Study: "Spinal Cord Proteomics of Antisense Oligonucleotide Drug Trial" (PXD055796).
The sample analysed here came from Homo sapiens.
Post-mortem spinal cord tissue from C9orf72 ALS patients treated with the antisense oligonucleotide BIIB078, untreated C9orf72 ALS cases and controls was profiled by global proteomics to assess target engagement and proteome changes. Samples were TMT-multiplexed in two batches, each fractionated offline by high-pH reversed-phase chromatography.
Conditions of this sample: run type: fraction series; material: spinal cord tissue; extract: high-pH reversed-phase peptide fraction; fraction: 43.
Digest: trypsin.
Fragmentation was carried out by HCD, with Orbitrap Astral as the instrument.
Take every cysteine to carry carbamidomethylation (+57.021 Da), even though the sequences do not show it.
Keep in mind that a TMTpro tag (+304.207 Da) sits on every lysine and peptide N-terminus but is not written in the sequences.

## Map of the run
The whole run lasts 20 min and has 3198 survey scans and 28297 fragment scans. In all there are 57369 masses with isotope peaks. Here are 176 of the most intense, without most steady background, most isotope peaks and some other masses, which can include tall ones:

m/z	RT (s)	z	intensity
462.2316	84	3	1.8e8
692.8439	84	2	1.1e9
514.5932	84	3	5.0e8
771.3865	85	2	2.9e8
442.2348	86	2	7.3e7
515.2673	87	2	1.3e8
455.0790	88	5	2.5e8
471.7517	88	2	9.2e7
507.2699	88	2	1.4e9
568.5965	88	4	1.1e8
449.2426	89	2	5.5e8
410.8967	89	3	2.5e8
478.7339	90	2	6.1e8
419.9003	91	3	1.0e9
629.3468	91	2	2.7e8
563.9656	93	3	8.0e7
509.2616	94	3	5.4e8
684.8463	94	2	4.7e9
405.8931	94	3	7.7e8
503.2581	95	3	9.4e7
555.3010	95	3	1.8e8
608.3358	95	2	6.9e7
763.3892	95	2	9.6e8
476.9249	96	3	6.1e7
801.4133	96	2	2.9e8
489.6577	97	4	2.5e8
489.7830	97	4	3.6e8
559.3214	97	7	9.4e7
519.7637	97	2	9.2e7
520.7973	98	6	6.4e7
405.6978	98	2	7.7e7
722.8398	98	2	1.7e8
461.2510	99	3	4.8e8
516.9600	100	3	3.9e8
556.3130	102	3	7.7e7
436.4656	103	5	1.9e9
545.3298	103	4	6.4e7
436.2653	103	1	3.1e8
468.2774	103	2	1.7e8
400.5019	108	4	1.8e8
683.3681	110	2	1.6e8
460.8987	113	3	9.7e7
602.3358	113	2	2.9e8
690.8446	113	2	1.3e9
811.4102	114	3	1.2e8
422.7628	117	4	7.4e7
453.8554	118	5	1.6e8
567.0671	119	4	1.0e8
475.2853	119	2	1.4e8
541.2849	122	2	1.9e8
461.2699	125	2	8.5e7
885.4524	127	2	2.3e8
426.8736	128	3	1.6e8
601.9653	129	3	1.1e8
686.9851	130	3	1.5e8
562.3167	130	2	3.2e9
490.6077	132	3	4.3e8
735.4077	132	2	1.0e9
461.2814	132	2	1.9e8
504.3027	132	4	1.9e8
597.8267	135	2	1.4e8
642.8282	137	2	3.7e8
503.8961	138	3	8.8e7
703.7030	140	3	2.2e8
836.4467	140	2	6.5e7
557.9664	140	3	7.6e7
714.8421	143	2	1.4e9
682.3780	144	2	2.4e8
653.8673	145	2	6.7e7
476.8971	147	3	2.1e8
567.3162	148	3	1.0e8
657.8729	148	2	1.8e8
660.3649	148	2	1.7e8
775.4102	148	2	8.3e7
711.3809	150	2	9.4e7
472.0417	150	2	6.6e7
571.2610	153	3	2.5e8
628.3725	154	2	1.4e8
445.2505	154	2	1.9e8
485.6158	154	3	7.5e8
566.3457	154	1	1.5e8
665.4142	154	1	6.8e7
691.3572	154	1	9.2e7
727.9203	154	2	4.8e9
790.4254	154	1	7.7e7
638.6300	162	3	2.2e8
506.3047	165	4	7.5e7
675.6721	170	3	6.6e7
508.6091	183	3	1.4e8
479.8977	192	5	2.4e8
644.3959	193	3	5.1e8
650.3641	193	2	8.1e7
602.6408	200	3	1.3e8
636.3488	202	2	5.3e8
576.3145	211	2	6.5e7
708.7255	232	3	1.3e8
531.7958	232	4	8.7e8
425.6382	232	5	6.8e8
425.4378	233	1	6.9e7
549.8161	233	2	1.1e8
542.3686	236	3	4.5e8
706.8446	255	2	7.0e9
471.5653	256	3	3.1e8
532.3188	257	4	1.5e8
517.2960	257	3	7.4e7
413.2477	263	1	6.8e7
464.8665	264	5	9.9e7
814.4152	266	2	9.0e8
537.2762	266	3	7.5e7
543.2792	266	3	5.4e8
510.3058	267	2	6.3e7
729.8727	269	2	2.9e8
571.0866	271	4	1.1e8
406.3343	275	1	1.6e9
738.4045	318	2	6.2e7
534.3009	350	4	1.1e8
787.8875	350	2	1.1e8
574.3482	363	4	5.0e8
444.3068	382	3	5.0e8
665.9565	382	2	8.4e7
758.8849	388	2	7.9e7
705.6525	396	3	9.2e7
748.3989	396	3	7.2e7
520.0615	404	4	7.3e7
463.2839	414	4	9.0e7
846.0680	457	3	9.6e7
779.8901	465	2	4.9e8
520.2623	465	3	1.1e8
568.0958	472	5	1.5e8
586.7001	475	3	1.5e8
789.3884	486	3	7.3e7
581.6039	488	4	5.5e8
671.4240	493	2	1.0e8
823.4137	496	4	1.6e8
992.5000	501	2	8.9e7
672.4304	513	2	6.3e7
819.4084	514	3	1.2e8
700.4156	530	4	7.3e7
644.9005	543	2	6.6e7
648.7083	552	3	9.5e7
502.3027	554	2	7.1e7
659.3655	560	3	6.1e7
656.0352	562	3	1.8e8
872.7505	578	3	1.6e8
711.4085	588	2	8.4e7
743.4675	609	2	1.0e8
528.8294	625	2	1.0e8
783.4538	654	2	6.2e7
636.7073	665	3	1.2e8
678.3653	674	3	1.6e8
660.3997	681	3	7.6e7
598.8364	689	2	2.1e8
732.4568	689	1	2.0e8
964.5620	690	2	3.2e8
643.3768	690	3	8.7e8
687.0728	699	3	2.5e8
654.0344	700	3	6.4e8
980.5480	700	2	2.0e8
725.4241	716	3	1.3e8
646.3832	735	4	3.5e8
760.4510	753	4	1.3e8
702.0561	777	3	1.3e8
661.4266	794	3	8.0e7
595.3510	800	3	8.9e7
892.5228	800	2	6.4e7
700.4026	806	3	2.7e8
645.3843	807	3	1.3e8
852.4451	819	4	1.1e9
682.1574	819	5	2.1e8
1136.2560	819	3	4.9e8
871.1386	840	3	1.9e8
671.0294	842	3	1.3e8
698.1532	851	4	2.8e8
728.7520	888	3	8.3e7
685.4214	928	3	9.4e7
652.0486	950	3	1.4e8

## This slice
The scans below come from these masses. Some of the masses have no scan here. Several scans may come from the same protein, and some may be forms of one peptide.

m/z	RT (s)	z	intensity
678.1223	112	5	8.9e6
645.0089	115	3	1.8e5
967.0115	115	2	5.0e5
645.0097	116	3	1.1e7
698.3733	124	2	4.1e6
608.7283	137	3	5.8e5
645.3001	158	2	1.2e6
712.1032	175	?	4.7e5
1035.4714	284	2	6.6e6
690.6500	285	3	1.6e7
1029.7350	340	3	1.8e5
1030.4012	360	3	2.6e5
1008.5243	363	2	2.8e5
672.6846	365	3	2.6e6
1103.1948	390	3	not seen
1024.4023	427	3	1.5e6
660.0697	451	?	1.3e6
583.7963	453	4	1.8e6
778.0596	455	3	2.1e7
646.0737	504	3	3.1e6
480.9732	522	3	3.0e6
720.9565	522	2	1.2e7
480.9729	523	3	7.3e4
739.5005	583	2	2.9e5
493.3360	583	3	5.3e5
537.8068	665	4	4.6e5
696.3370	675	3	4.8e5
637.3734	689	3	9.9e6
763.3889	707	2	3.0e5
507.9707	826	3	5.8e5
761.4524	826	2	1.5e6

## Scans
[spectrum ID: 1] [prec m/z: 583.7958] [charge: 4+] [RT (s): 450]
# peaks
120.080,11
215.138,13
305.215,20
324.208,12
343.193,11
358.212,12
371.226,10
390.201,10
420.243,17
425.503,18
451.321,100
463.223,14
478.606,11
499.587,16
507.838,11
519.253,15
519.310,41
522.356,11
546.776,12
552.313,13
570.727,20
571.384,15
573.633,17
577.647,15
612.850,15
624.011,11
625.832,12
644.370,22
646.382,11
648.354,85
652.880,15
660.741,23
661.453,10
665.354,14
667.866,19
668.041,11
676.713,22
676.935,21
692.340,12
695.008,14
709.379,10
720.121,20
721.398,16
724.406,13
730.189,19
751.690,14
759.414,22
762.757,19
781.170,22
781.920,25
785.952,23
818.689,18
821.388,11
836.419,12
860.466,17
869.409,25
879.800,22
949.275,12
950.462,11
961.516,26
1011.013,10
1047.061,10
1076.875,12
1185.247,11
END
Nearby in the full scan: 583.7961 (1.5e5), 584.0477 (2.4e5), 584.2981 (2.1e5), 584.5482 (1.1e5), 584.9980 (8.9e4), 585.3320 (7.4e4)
Assignment: DVEMGNSVIEENEMK
Reliability: fairly high
Annotation:
y1 451.321
b1 420.243
b2 519.310
b3 648.354
b5 836.419
b6 950.462
tag ion 305.215

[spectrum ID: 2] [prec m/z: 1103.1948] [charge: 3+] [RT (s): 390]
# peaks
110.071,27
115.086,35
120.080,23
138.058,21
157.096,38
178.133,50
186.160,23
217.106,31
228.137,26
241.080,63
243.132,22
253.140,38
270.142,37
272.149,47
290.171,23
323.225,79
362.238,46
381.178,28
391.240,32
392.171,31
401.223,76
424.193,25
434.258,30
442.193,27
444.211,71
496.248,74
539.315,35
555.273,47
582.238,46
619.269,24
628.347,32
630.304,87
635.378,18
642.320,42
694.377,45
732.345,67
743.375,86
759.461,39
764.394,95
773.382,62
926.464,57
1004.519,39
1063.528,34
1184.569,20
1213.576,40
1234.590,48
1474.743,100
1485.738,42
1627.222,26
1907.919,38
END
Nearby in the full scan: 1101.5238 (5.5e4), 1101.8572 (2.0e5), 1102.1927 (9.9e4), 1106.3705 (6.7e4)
Assignment: no reliable match

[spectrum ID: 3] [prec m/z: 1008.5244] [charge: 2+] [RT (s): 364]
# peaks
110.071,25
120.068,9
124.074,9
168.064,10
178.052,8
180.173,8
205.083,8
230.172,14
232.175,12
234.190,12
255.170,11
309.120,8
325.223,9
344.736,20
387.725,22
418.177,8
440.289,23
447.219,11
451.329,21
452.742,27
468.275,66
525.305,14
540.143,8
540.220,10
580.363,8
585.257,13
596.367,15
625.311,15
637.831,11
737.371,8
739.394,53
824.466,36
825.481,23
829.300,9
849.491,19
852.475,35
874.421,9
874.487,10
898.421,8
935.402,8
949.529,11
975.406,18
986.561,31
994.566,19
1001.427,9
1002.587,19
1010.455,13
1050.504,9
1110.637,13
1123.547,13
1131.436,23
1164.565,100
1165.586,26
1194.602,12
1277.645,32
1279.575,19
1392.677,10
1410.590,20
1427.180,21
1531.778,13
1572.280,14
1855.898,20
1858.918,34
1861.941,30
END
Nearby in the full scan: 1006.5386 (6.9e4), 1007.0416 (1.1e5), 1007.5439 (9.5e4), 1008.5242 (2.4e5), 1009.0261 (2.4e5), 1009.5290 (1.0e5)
Assignment: YGVDIPEDENEK
Reliability: high
Annotation:
y2 580.363
y7 1164.565
y8 1277.645
y9 1392.677
b1 468.275
b2 525.305
b4 739.394
b5 852.475
b6 949.529
y6-NH3 1050.504
y10-H2O^2 737.371
a1 440.289
a3 596.367

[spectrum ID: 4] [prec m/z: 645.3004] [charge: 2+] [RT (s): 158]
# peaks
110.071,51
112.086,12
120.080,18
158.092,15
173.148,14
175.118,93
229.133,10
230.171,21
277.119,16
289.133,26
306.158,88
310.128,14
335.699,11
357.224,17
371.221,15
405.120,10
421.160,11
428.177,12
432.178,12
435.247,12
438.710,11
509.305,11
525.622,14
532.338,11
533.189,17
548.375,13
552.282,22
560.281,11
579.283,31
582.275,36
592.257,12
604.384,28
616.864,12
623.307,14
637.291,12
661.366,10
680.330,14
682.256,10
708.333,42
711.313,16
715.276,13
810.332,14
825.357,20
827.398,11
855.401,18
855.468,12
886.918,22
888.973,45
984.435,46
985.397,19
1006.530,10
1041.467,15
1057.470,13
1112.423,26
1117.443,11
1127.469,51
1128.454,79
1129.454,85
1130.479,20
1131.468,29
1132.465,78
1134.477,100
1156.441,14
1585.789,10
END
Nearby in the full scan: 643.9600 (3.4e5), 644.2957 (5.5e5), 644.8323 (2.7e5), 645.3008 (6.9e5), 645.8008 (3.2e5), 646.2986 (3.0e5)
Assignment: CNEFEMR
Reliability: high
Annotation:
y1 175.118
y2 306.158
y4 582.275
y5 711.313
y6 825.357
b2 579.283
b3 708.333
b4 855.401
b5 984.435
y1-NH3 158.092
y2-NH3 289.133
a3 680.330
a4 827.398
imm. R-NH3 112.086
imm. F 120.080

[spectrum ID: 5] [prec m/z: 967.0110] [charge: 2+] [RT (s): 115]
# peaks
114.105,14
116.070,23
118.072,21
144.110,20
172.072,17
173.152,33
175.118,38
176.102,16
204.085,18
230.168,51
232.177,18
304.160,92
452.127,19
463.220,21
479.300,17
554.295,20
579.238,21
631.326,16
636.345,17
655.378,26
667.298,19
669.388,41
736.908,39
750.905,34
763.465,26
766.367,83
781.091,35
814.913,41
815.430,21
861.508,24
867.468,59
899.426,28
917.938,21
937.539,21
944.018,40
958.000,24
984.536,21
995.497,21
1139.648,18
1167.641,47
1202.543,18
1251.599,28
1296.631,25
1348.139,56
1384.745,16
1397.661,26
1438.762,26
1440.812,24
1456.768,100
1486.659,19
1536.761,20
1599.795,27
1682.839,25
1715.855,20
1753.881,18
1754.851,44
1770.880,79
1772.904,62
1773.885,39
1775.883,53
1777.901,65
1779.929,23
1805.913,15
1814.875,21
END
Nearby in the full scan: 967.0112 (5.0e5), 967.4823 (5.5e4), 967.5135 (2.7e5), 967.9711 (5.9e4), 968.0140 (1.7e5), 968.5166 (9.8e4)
Assignment: GDKEEVAYEER
Reliability: high
Annotation:
y1 175.118
y2 304.160
y5 667.298
y6 766.367
y9 1456.768
b5 1167.641
b7^2 669.388
b8^2 750.905
b9^2 815.430
y4-NH3 579.238
y9-H2O 1438.762
a5 1139.648
parent-H2O^2 958.000
internal-EVAY 463.220

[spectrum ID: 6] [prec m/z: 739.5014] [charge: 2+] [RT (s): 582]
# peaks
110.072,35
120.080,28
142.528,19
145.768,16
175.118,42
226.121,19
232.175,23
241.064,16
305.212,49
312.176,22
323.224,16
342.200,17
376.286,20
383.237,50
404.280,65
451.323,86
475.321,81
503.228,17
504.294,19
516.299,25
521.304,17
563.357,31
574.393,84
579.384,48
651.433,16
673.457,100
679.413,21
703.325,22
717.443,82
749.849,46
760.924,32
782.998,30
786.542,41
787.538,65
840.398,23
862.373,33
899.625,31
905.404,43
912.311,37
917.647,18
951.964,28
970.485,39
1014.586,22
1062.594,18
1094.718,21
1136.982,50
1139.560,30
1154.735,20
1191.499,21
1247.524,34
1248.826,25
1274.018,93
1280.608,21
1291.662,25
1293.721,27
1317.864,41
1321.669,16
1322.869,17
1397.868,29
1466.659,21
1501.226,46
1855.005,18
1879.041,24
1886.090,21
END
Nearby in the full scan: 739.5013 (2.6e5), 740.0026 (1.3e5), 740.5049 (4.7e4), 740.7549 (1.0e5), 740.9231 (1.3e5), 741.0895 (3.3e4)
Assignment: VAVVLIQK
Reliability: high
Annotation:
y1 451.323
y2 579.384
b1 404.280
b2 475.321
b3 574.393
b4 673.457
b5 786.542
b6 899.625
y4-H2O 787.538
a1 376.286

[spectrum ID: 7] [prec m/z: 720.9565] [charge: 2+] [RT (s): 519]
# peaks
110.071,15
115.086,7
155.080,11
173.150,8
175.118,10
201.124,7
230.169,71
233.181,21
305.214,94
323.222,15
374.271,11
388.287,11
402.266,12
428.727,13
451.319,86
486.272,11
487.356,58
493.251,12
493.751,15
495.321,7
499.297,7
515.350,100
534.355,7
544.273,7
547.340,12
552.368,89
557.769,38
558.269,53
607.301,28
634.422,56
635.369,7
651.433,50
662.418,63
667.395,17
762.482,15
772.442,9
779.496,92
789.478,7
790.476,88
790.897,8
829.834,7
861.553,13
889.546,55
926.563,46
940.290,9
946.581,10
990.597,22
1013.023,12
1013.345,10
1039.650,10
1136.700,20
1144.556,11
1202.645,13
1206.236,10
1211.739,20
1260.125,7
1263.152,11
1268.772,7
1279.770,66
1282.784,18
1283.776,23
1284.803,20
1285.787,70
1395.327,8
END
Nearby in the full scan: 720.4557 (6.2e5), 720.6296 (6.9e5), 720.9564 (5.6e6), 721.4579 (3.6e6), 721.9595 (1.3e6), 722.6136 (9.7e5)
Assignment: PLFGAVTK
Reliability: high
Annotation:
y1 451.319
y2 552.368
y3 651.433
y5 779.496
y6 926.563
y7 1039.650
b1 402.266
b2 515.350
b3 662.418
b5 790.476
b6 889.546
b7 990.597
y2-H2O 534.355
a1 374.271
a2 487.356
a3 634.422
a5 762.482
a6 861.553
internal-VT 201.124
tag ion 305.214

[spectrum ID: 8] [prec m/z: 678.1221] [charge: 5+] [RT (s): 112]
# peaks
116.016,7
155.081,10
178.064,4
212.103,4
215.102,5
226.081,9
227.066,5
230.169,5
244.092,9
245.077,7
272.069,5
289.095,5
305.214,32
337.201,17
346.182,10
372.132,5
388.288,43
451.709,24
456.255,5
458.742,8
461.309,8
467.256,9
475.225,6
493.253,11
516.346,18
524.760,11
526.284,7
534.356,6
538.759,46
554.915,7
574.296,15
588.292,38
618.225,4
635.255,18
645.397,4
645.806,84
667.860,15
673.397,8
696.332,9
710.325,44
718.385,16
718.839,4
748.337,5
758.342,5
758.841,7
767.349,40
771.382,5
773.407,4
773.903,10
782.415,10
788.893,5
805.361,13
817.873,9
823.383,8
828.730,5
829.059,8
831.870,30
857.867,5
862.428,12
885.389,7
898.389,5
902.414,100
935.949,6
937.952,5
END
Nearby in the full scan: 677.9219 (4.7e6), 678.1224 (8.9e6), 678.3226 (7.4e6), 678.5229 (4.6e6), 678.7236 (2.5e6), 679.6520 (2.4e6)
Assignment: RPDGEGCVDENECQTKPGICENGR at M+1
Reliability: high
Annotation:
y3 346.182
y4 475.225
y5 635.255
y6 748.337
y7 805.361
y8 902.414
y8^2 451.709
y9^2 667.860
y10^2 718.385
y11^2 782.415
y12^2 862.428
b3 673.397
b3^2 337.201
b6^2 458.742
b7^2 538.759
b8^2 588.292
b9^2 645.806
b10^2 710.325
b11^2 767.349
b12^2 831.870
b16^3 828.730
y5-NH3 618.225
y8-NH3 885.389
y11-H2O^2 773.407
y11-NH3^2 773.903
b11-H2O^2 758.342
b11-NH3^2 758.841
a3 645.397
internal-PG 155.081
internal-VD 215.102
internal-EN-H2O 226.081
internal-DE-H2O 227.066
internal-EN 244.092
internal-DE 245.077
internal-CQ 289.095
internal-TK-H2O 516.346
internal-TK 534.356
tag ion 305.214
b16^3+i 829.059

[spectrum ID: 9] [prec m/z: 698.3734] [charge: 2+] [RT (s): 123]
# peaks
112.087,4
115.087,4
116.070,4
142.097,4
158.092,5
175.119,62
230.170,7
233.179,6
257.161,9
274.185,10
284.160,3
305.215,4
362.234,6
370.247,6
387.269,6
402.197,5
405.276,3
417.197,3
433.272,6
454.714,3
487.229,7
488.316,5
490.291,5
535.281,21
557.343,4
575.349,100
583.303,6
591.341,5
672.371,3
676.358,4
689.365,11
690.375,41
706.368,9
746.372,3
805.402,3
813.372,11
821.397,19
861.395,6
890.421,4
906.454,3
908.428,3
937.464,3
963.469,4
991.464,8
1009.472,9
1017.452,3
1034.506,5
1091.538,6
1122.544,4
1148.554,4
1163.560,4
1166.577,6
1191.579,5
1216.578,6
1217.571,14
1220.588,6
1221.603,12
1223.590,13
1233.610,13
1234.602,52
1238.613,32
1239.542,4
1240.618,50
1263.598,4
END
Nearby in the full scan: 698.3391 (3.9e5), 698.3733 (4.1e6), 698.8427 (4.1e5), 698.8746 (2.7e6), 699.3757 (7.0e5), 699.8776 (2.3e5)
Assignment: GAGTDDSTLVR
Reliability: high
Annotation:
y1 175.119
y2 274.185
y3 387.269
y4 488.316
y5 575.349
y6 690.375
y7 805.402
y8 906.454
y9 963.469
y10 1034.506
b1 362.234
b2 433.272
b3 490.291
b4 591.341
b5 706.368
b6 821.397
b7 908.428
b8 1009.472
b9 1122.544
y1-NH3 158.092
y2-NH3 257.161
y3-NH3 370.247
y5-H2O 557.343
y6-H2O 672.371
b7-H2O 890.421
b8-H2O 991.464
a2 405.276
parent-H2O^2 689.365
internal-DSTL 417.197
imm. R-NH3 112.087
tag ion 305.215

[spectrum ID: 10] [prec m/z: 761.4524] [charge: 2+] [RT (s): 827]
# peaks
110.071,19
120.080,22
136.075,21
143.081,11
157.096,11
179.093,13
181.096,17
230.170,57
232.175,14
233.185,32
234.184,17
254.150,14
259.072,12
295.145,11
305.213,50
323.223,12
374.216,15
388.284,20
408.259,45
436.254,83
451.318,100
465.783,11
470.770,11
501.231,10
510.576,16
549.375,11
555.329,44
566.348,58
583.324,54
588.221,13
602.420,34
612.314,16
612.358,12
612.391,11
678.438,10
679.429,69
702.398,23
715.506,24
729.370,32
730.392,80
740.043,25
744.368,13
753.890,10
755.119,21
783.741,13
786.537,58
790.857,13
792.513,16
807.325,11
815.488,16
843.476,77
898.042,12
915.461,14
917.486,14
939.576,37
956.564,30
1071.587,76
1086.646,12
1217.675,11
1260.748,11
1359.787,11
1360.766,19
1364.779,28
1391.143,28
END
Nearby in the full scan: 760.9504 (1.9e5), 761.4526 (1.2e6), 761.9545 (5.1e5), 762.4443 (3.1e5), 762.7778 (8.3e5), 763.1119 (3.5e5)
Assignment: MFFLIDK
Reliability: high
Annotation:
y1 451.318
y2 566.348
y3 679.429
y4 792.513
y5 939.576
y6 1086.646
b1 436.254
b2 583.324
b3 730.392
b4 843.476
b5 956.564
b6 1071.587
a1 408.259
a2 555.329
a3 702.398
internal-FF 295.145
imm. F 120.080
tag ion 305.213

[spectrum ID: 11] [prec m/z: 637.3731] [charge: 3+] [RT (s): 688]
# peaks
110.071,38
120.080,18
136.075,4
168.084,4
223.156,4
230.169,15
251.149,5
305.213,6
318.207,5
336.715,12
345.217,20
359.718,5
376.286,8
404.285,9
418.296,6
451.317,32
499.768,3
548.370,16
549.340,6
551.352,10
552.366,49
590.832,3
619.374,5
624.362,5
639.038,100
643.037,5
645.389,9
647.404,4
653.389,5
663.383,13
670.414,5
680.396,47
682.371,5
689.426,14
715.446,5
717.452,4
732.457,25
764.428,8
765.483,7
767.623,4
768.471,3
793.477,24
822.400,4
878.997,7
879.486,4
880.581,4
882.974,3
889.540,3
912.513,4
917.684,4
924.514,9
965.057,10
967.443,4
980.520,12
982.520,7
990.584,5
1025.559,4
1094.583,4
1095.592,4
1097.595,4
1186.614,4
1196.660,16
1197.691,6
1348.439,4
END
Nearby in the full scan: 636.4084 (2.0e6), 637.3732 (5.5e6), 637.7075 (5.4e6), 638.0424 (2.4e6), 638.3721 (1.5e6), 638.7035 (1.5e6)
Assignment: none found

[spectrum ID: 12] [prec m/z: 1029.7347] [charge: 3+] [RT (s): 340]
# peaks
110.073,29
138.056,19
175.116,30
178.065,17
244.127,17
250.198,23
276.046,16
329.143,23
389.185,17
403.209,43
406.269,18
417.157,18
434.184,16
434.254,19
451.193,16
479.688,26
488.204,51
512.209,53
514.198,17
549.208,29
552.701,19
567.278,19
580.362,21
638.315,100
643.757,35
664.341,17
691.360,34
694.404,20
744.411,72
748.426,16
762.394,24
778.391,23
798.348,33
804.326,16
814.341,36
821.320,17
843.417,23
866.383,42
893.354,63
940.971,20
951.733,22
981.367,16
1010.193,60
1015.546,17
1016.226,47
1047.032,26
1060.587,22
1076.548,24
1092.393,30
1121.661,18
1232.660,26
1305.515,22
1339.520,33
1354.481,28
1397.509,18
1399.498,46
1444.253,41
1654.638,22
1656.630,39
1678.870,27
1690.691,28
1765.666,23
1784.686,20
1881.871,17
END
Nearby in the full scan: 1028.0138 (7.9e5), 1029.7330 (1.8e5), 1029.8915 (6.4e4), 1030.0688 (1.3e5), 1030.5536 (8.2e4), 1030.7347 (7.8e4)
Assignment: M[Oxidation]DACCCSVGAAWGTEECEECPMR at M+1
Reliability: fairly high
Annotation:
y1 175.116
y3 403.209
y6 821.320
y7 981.367
y11 1397.509
y13 1654.638
b2 567.278
b3 638.315
b4 798.348
y8-H2O 1092.393
y15-NH3 1765.666

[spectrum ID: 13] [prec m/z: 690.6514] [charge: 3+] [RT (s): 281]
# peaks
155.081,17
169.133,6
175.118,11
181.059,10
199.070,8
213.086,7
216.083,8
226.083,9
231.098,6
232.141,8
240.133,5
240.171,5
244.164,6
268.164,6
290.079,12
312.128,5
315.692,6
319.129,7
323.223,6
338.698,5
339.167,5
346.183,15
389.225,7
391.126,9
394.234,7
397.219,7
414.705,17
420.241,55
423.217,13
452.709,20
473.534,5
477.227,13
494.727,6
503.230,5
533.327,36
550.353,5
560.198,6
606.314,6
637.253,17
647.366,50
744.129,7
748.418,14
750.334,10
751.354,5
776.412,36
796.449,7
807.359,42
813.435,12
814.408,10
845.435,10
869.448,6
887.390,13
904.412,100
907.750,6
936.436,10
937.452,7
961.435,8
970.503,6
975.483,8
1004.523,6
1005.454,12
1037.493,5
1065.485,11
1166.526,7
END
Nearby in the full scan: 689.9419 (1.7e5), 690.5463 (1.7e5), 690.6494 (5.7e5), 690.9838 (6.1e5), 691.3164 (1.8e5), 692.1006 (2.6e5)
Assignment: DINECETPGICMNGR
Reliability: high
Annotation:
y1 175.118
y2 232.141
y3 346.183
y4 477.227
y5 637.253
y5^2 319.129
y6 750.334
y7 807.359
y8 904.412
y8^2 452.709
y9 1005.454
y9^2 503.230
b1 420.241
b2 533.327
b3 647.366
b4 776.412
b5 936.436
b6 1065.485
b7 1166.526
y8-NH3 887.390
y9-NH3^2 494.727
a4 748.418
a6 1037.493
internal-PG 155.081
internal-ET-H2O 213.086
internal-ET 231.098
internal-PGI 268.164
internal-EC 290.079
internal-CET 391.126

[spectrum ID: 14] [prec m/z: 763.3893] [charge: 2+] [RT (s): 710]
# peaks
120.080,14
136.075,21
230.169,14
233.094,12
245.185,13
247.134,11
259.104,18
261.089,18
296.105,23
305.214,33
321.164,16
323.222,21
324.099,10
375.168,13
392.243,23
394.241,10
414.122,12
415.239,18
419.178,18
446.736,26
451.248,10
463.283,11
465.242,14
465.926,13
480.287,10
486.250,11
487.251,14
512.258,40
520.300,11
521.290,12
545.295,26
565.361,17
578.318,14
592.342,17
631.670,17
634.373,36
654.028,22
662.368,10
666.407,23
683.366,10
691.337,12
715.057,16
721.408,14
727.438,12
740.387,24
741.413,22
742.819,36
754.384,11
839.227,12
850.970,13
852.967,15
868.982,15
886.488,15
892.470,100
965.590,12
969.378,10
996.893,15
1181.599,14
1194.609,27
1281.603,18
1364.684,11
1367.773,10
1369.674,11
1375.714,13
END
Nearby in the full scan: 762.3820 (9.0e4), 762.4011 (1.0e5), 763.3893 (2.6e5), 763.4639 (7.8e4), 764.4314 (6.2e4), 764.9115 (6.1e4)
Assignment: SELSGNMEELI
Reliability: high
Annotation:
y2 245.185
b1 392.243
b2 521.290
b3 634.373
b4 721.408
b6 892.470
b9 1281.603
parent-H2O^2 754.384
tag ion 305.214

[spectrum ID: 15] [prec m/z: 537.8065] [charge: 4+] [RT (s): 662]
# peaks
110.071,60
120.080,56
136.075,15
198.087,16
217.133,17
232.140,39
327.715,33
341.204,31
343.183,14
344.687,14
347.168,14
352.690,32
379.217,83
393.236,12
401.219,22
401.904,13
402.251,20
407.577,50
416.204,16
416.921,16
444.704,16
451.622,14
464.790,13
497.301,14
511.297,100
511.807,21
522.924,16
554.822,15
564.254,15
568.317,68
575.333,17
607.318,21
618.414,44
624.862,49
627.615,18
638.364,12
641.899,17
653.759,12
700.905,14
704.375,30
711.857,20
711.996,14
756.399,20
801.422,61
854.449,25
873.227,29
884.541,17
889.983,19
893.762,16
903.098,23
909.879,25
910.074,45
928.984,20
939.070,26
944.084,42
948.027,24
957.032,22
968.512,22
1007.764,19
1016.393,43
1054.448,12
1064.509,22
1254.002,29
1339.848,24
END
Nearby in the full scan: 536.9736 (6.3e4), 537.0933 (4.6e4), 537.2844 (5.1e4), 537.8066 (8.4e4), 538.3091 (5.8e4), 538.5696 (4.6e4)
Assignment: VHLMVHNLVPPFLDGR
Reliability: high
Annotation:
y2 232.140
y3 347.168
y5 607.318
y6 704.375
y6^2 352.690
y7 801.422
y7^2 401.219
b3^2 327.715
b4^2 393.236
b5 884.541
b6^2 511.297
b6^3 341.204
b7^2 568.317
b7^3 379.217
b8^2 624.862
imm. H 110.071
imm. F 120.080

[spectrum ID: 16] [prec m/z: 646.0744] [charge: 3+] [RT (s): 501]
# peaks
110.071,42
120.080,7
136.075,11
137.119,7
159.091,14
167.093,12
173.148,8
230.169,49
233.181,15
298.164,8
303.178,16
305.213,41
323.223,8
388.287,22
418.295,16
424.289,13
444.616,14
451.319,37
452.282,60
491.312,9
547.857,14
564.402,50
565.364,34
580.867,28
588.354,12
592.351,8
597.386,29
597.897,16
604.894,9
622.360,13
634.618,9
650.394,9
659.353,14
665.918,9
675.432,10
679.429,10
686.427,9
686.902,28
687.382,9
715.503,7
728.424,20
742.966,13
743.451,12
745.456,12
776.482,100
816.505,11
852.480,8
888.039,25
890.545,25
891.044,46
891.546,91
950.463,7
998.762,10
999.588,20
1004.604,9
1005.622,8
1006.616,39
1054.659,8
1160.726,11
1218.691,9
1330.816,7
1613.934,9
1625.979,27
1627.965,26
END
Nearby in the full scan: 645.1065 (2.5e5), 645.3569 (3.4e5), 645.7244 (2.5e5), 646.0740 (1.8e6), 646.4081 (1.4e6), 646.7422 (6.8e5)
Assignment: FIYKPDLK
Reliability: high
Annotation:
y1 451.319
y2 564.402
y3 679.429
y4 776.482
y5^2 604.894
y6^2 686.427
y7^2 742.966
b1 452.282
b2 565.364
b3 728.424
b4 1160.726
b4^2 580.867
b6^2 686.902
b7^2 743.451
a1 424.289
imm. F 120.080
imm. Y 136.075
tag ion 305.213

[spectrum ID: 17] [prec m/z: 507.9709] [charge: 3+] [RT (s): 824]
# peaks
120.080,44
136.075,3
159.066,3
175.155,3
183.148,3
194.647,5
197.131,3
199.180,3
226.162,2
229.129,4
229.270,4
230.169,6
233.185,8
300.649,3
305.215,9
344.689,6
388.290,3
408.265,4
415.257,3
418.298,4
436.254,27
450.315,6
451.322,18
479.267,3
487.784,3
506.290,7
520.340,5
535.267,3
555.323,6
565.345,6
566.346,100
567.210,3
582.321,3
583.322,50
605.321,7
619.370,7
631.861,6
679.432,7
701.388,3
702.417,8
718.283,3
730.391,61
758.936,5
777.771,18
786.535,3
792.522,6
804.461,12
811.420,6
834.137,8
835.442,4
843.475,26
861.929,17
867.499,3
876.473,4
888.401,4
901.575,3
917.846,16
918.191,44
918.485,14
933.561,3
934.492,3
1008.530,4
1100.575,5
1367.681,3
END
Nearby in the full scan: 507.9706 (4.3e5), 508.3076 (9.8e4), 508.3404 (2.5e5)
The same neutral mass as scan 10, at another charge and at about the same time. The peaks in common include scan 10's b1, b2, b3, b4, y1, y2 and y3.
Assignment: MFFLIDK
Reliability: fairly high
Annotation:
y1 451.322
y1^2 226.162
y2 566.346
y3 679.432
b1 436.254
b2 583.322
b3 730.391
b4 843.475
a2 555.323
imm. F 120.080
tag ion 305.215

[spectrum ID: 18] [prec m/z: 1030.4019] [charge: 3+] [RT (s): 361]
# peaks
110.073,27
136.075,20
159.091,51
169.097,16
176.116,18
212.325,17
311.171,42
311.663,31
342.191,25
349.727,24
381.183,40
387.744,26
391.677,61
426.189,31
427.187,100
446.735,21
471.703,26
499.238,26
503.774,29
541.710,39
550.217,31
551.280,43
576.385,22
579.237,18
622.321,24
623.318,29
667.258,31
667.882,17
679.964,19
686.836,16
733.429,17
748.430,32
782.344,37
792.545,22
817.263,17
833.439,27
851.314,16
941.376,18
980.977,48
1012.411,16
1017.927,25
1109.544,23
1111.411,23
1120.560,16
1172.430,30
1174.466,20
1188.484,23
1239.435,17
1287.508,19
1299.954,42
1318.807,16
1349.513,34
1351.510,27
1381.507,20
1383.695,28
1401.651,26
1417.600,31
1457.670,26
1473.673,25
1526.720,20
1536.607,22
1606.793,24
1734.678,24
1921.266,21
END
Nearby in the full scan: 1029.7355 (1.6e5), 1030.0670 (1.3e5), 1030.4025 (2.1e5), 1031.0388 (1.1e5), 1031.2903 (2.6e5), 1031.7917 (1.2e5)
Assignment: MDACCCSVGAAWGTEECEECPM[Oxidation]R at M+3
Reliability: low
Other possibilities: MDACCCSVGAAWGTEECEECP[Oxidation]MR at M+3, very low
Same sequence; the site is what is uncertain.
Annotation for the leading candidate:
y4 579.237
b2 551.280
b3 622.321
b4 782.344
y11-CH4SO 1349.513
y15-CH4SO 1734.678
imm. W 159.091

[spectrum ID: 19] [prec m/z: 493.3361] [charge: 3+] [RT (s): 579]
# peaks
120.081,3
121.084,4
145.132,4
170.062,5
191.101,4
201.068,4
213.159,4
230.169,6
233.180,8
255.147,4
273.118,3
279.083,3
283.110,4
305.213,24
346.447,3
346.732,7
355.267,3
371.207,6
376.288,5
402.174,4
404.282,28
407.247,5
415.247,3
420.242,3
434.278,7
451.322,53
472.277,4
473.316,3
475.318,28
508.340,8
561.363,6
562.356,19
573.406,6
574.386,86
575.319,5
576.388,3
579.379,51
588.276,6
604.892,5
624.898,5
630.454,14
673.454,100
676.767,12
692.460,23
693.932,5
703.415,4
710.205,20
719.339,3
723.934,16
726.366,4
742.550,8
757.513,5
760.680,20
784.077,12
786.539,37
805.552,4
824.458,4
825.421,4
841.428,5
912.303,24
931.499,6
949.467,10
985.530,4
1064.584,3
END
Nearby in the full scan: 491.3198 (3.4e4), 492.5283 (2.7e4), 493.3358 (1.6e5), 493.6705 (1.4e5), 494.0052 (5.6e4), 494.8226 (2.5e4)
The same neutral mass as scan 6, at another charge and at about the same time. The peaks in common include scan 6's b1, b2, b3, b4, b5, y1 and y2.
Assignment: VAVVLIQK
Reliability: high
Annotation:
y1 451.322
y2 579.379
y3 692.460
y3^2 346.732
b1 404.282
b2 475.318
b3 574.386
b4 673.454
b5 786.539
y2-H2O 561.363
y2-NH3 562.356
a1 376.288
internal-VL 213.159
tag ion 305.213

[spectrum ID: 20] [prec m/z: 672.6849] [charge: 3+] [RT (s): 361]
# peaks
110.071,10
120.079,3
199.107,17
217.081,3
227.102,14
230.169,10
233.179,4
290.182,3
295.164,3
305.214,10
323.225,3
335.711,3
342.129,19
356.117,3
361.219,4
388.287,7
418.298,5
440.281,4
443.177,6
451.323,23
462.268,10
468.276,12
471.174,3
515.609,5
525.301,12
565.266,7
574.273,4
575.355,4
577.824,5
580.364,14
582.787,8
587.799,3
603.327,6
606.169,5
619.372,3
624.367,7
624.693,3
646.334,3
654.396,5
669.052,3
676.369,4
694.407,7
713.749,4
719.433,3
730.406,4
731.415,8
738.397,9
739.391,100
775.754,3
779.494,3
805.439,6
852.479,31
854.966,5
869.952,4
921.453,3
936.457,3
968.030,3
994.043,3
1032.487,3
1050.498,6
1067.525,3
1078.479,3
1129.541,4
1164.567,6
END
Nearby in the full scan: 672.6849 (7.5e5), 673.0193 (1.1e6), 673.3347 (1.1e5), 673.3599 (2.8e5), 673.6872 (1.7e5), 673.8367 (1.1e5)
The same neutral mass as scan 3, at another charge and at about the same time. Recurring here: that scan's b1, b2, b4, b5, y2 and y7.
Assignment: YGVDIPEDENEK
Reliability: high
Annotation:
y1 451.323
y2 580.364
y3 694.407
y6 1067.525
y7 1164.567
y7^2 582.787
b1 468.276
b2 525.301
b3 624.367
b4 739.391
b5 852.479
y4-H2O 805.439
y5-NH3 921.453
y6-NH3 1050.498
y7-NH3^2 574.273
a1 440.281
internal-PE-CO 199.107
internal-PE 227.102
internal-PED 342.129
internal-PEDE 471.174
tag ion 305.214

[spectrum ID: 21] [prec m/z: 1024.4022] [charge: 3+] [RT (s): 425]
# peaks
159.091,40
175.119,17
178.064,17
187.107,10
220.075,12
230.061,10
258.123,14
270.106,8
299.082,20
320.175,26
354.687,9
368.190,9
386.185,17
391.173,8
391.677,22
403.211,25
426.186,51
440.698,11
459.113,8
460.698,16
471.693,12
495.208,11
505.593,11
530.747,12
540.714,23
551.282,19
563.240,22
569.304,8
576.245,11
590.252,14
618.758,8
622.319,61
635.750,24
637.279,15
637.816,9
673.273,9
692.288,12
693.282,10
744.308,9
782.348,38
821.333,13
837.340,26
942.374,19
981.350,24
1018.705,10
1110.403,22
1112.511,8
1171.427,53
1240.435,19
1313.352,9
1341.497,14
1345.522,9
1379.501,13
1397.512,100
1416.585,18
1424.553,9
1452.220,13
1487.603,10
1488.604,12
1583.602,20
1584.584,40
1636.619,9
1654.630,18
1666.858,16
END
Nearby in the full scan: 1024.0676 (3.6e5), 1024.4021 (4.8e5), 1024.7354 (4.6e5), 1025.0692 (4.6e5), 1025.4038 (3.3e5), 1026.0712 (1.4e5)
Assignment: MDACCCSVGAAWGTEECEECPMR at M+1
Reliability: high
Annotation:
y1 175.119
y3 403.211
y4 563.240
y5 692.288
y6 821.333
y7 981.350
y8 1110.403
y11 1397.512
y12 1583.602
y13 1654.630
b2 551.282
b3 622.319
b4 782.348
b5 942.374
b9 1345.522
b10 1416.585
b11 1487.603
y3-NH3 386.185
y11-H2O 1379.501
y13-H2O 1636.619
b7-H2O 1171.427
internal-SV 187.107
internal-AW 258.123
imm. W 159.091
b11+i 1488.604

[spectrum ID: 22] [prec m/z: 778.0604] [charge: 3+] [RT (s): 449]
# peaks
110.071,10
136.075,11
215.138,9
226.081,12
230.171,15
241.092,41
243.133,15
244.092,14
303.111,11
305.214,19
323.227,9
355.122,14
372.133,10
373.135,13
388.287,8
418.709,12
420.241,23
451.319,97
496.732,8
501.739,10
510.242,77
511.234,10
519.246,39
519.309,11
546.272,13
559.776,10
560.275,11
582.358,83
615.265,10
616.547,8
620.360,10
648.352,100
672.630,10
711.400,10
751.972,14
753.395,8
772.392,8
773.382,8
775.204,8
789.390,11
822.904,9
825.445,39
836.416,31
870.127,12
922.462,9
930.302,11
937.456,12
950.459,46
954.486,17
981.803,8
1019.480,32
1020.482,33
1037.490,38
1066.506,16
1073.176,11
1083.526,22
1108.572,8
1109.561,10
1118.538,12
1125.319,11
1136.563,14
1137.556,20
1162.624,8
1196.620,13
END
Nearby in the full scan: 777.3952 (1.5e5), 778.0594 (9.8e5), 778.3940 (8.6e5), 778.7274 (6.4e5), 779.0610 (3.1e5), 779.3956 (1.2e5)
Same neutral mass as scan 1, in a different charge state and at about the same time. The peaks in common include scan 1's b1, b2, b3, b5, b6 and y1.
Assignment: DVEMGNSVIEENEMK
Reliability: high
Annotation:
y1 451.319
y2 582.358
y3 711.400
y4 825.445
y5 954.486
y6 1083.526
y7 1196.620
b1 420.241
b2 519.309
b3 648.352
b5 836.416
b6 950.459
b7 1037.490
b8 1136.563
y5-NH3 937.456
y6-NH3 1066.506
b7-H2O 1019.480
b8-H2O 1118.538
a3 620.360
a6 922.462
parent-NH3^3 772.392
internal-IE-CO 215.138
internal-EN-H2O 226.081
internal-IE 243.133
internal-EN 244.092
internal-MGN 303.111
internal-EEN-H2O 355.122
internal-EEN 373.135
tag ion 305.214
b7-H2O+i 1020.482
b8+i 1137.556

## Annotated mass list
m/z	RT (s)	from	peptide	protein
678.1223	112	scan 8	RPDGEGCVDENECQTKPGICENGR at M+1	FBN1
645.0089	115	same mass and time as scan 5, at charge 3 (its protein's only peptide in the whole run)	GDKEEVAYEER	HEBP1 (rests on one peptide)
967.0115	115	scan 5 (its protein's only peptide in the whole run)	GDKEEVAYEER	HEBP1 (rests on one peptide)
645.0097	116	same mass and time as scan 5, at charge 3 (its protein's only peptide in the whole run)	GDKEEVAYEER	HEBP1 (rests on one peptide)
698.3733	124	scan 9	GAGTDDSTLVR	ANXA7
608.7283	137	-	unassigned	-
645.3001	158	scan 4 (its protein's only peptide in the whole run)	CNEFEMR	PLCG1 (rests on one peptide)
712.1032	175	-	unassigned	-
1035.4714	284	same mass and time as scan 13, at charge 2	DINECETPGICMNGR	FBN1
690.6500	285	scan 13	DINECETPGICMNGR	FBN1
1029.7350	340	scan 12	M[Oxidation]DACCCSVGAAWGTEECEECPMR at M+1	FBN1
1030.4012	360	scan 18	MDACCCSVGAAWGTEECEECPM[Oxidation]R at M+3 (uncertain)	FBN1, if the peptide is right
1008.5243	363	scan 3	YGVDIPEDENEK	MX1
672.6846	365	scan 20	YGVDIPEDENEK	MX1
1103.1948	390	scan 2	unassigned	-
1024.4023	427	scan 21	MDACCCSVGAAWGTEECEECPMR at M+1	FBN1
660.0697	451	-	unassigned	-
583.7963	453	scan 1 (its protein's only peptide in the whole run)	DVEMGNSVIEENEMK	SLC1A3 (rests on one peptide)
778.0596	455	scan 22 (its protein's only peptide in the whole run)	DVEMGNSVIEENEMK	SLC1A3 (rests on one peptide)
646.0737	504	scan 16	FIYKPDLK	FBN1
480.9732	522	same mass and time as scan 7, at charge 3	PLFGAVTK	FBN1
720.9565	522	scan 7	PLFGAVTK	FBN1
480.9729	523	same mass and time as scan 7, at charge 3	PLFGAVTK	FBN1
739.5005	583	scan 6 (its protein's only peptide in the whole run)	VAVVLIQK	TRAPPC11 (rests on one peptide)
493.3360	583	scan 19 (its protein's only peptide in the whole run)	VAVVLIQK	TRAPPC11 (rests on one peptide)
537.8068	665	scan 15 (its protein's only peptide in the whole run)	VHLMVHNLVPPFLDGR	DHX38 (rests on one peptide)
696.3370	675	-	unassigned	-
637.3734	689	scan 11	unassigned	-
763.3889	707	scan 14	SELSGNMEELI	ANXA7
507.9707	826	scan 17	MFFLIDK	MX1
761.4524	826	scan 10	MFFLIDK	MX1

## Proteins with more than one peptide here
- Scans 3, 10, 17 and 20: 2 peptides of Interferon-induced GTP-binding protein Mx1 (MX1, P20591). These scans cover residues 360-378 of its 662 residues.
- Scans 7, 8, 12, 13, 16 and 21: 5 peptides of Fibrillin-1 (FBN1, P35555). These scans cover residues 613-627, 673-680, 796-803, 977-999 and 2283-2306 of its 2871 residues. Scan 18 may belong here too.
- Scans 9 and 14: 2 peptides of Annexin A7 (ANXA7, P20073). These scans cover residues 241-251 and 431-441 of its 488 residues.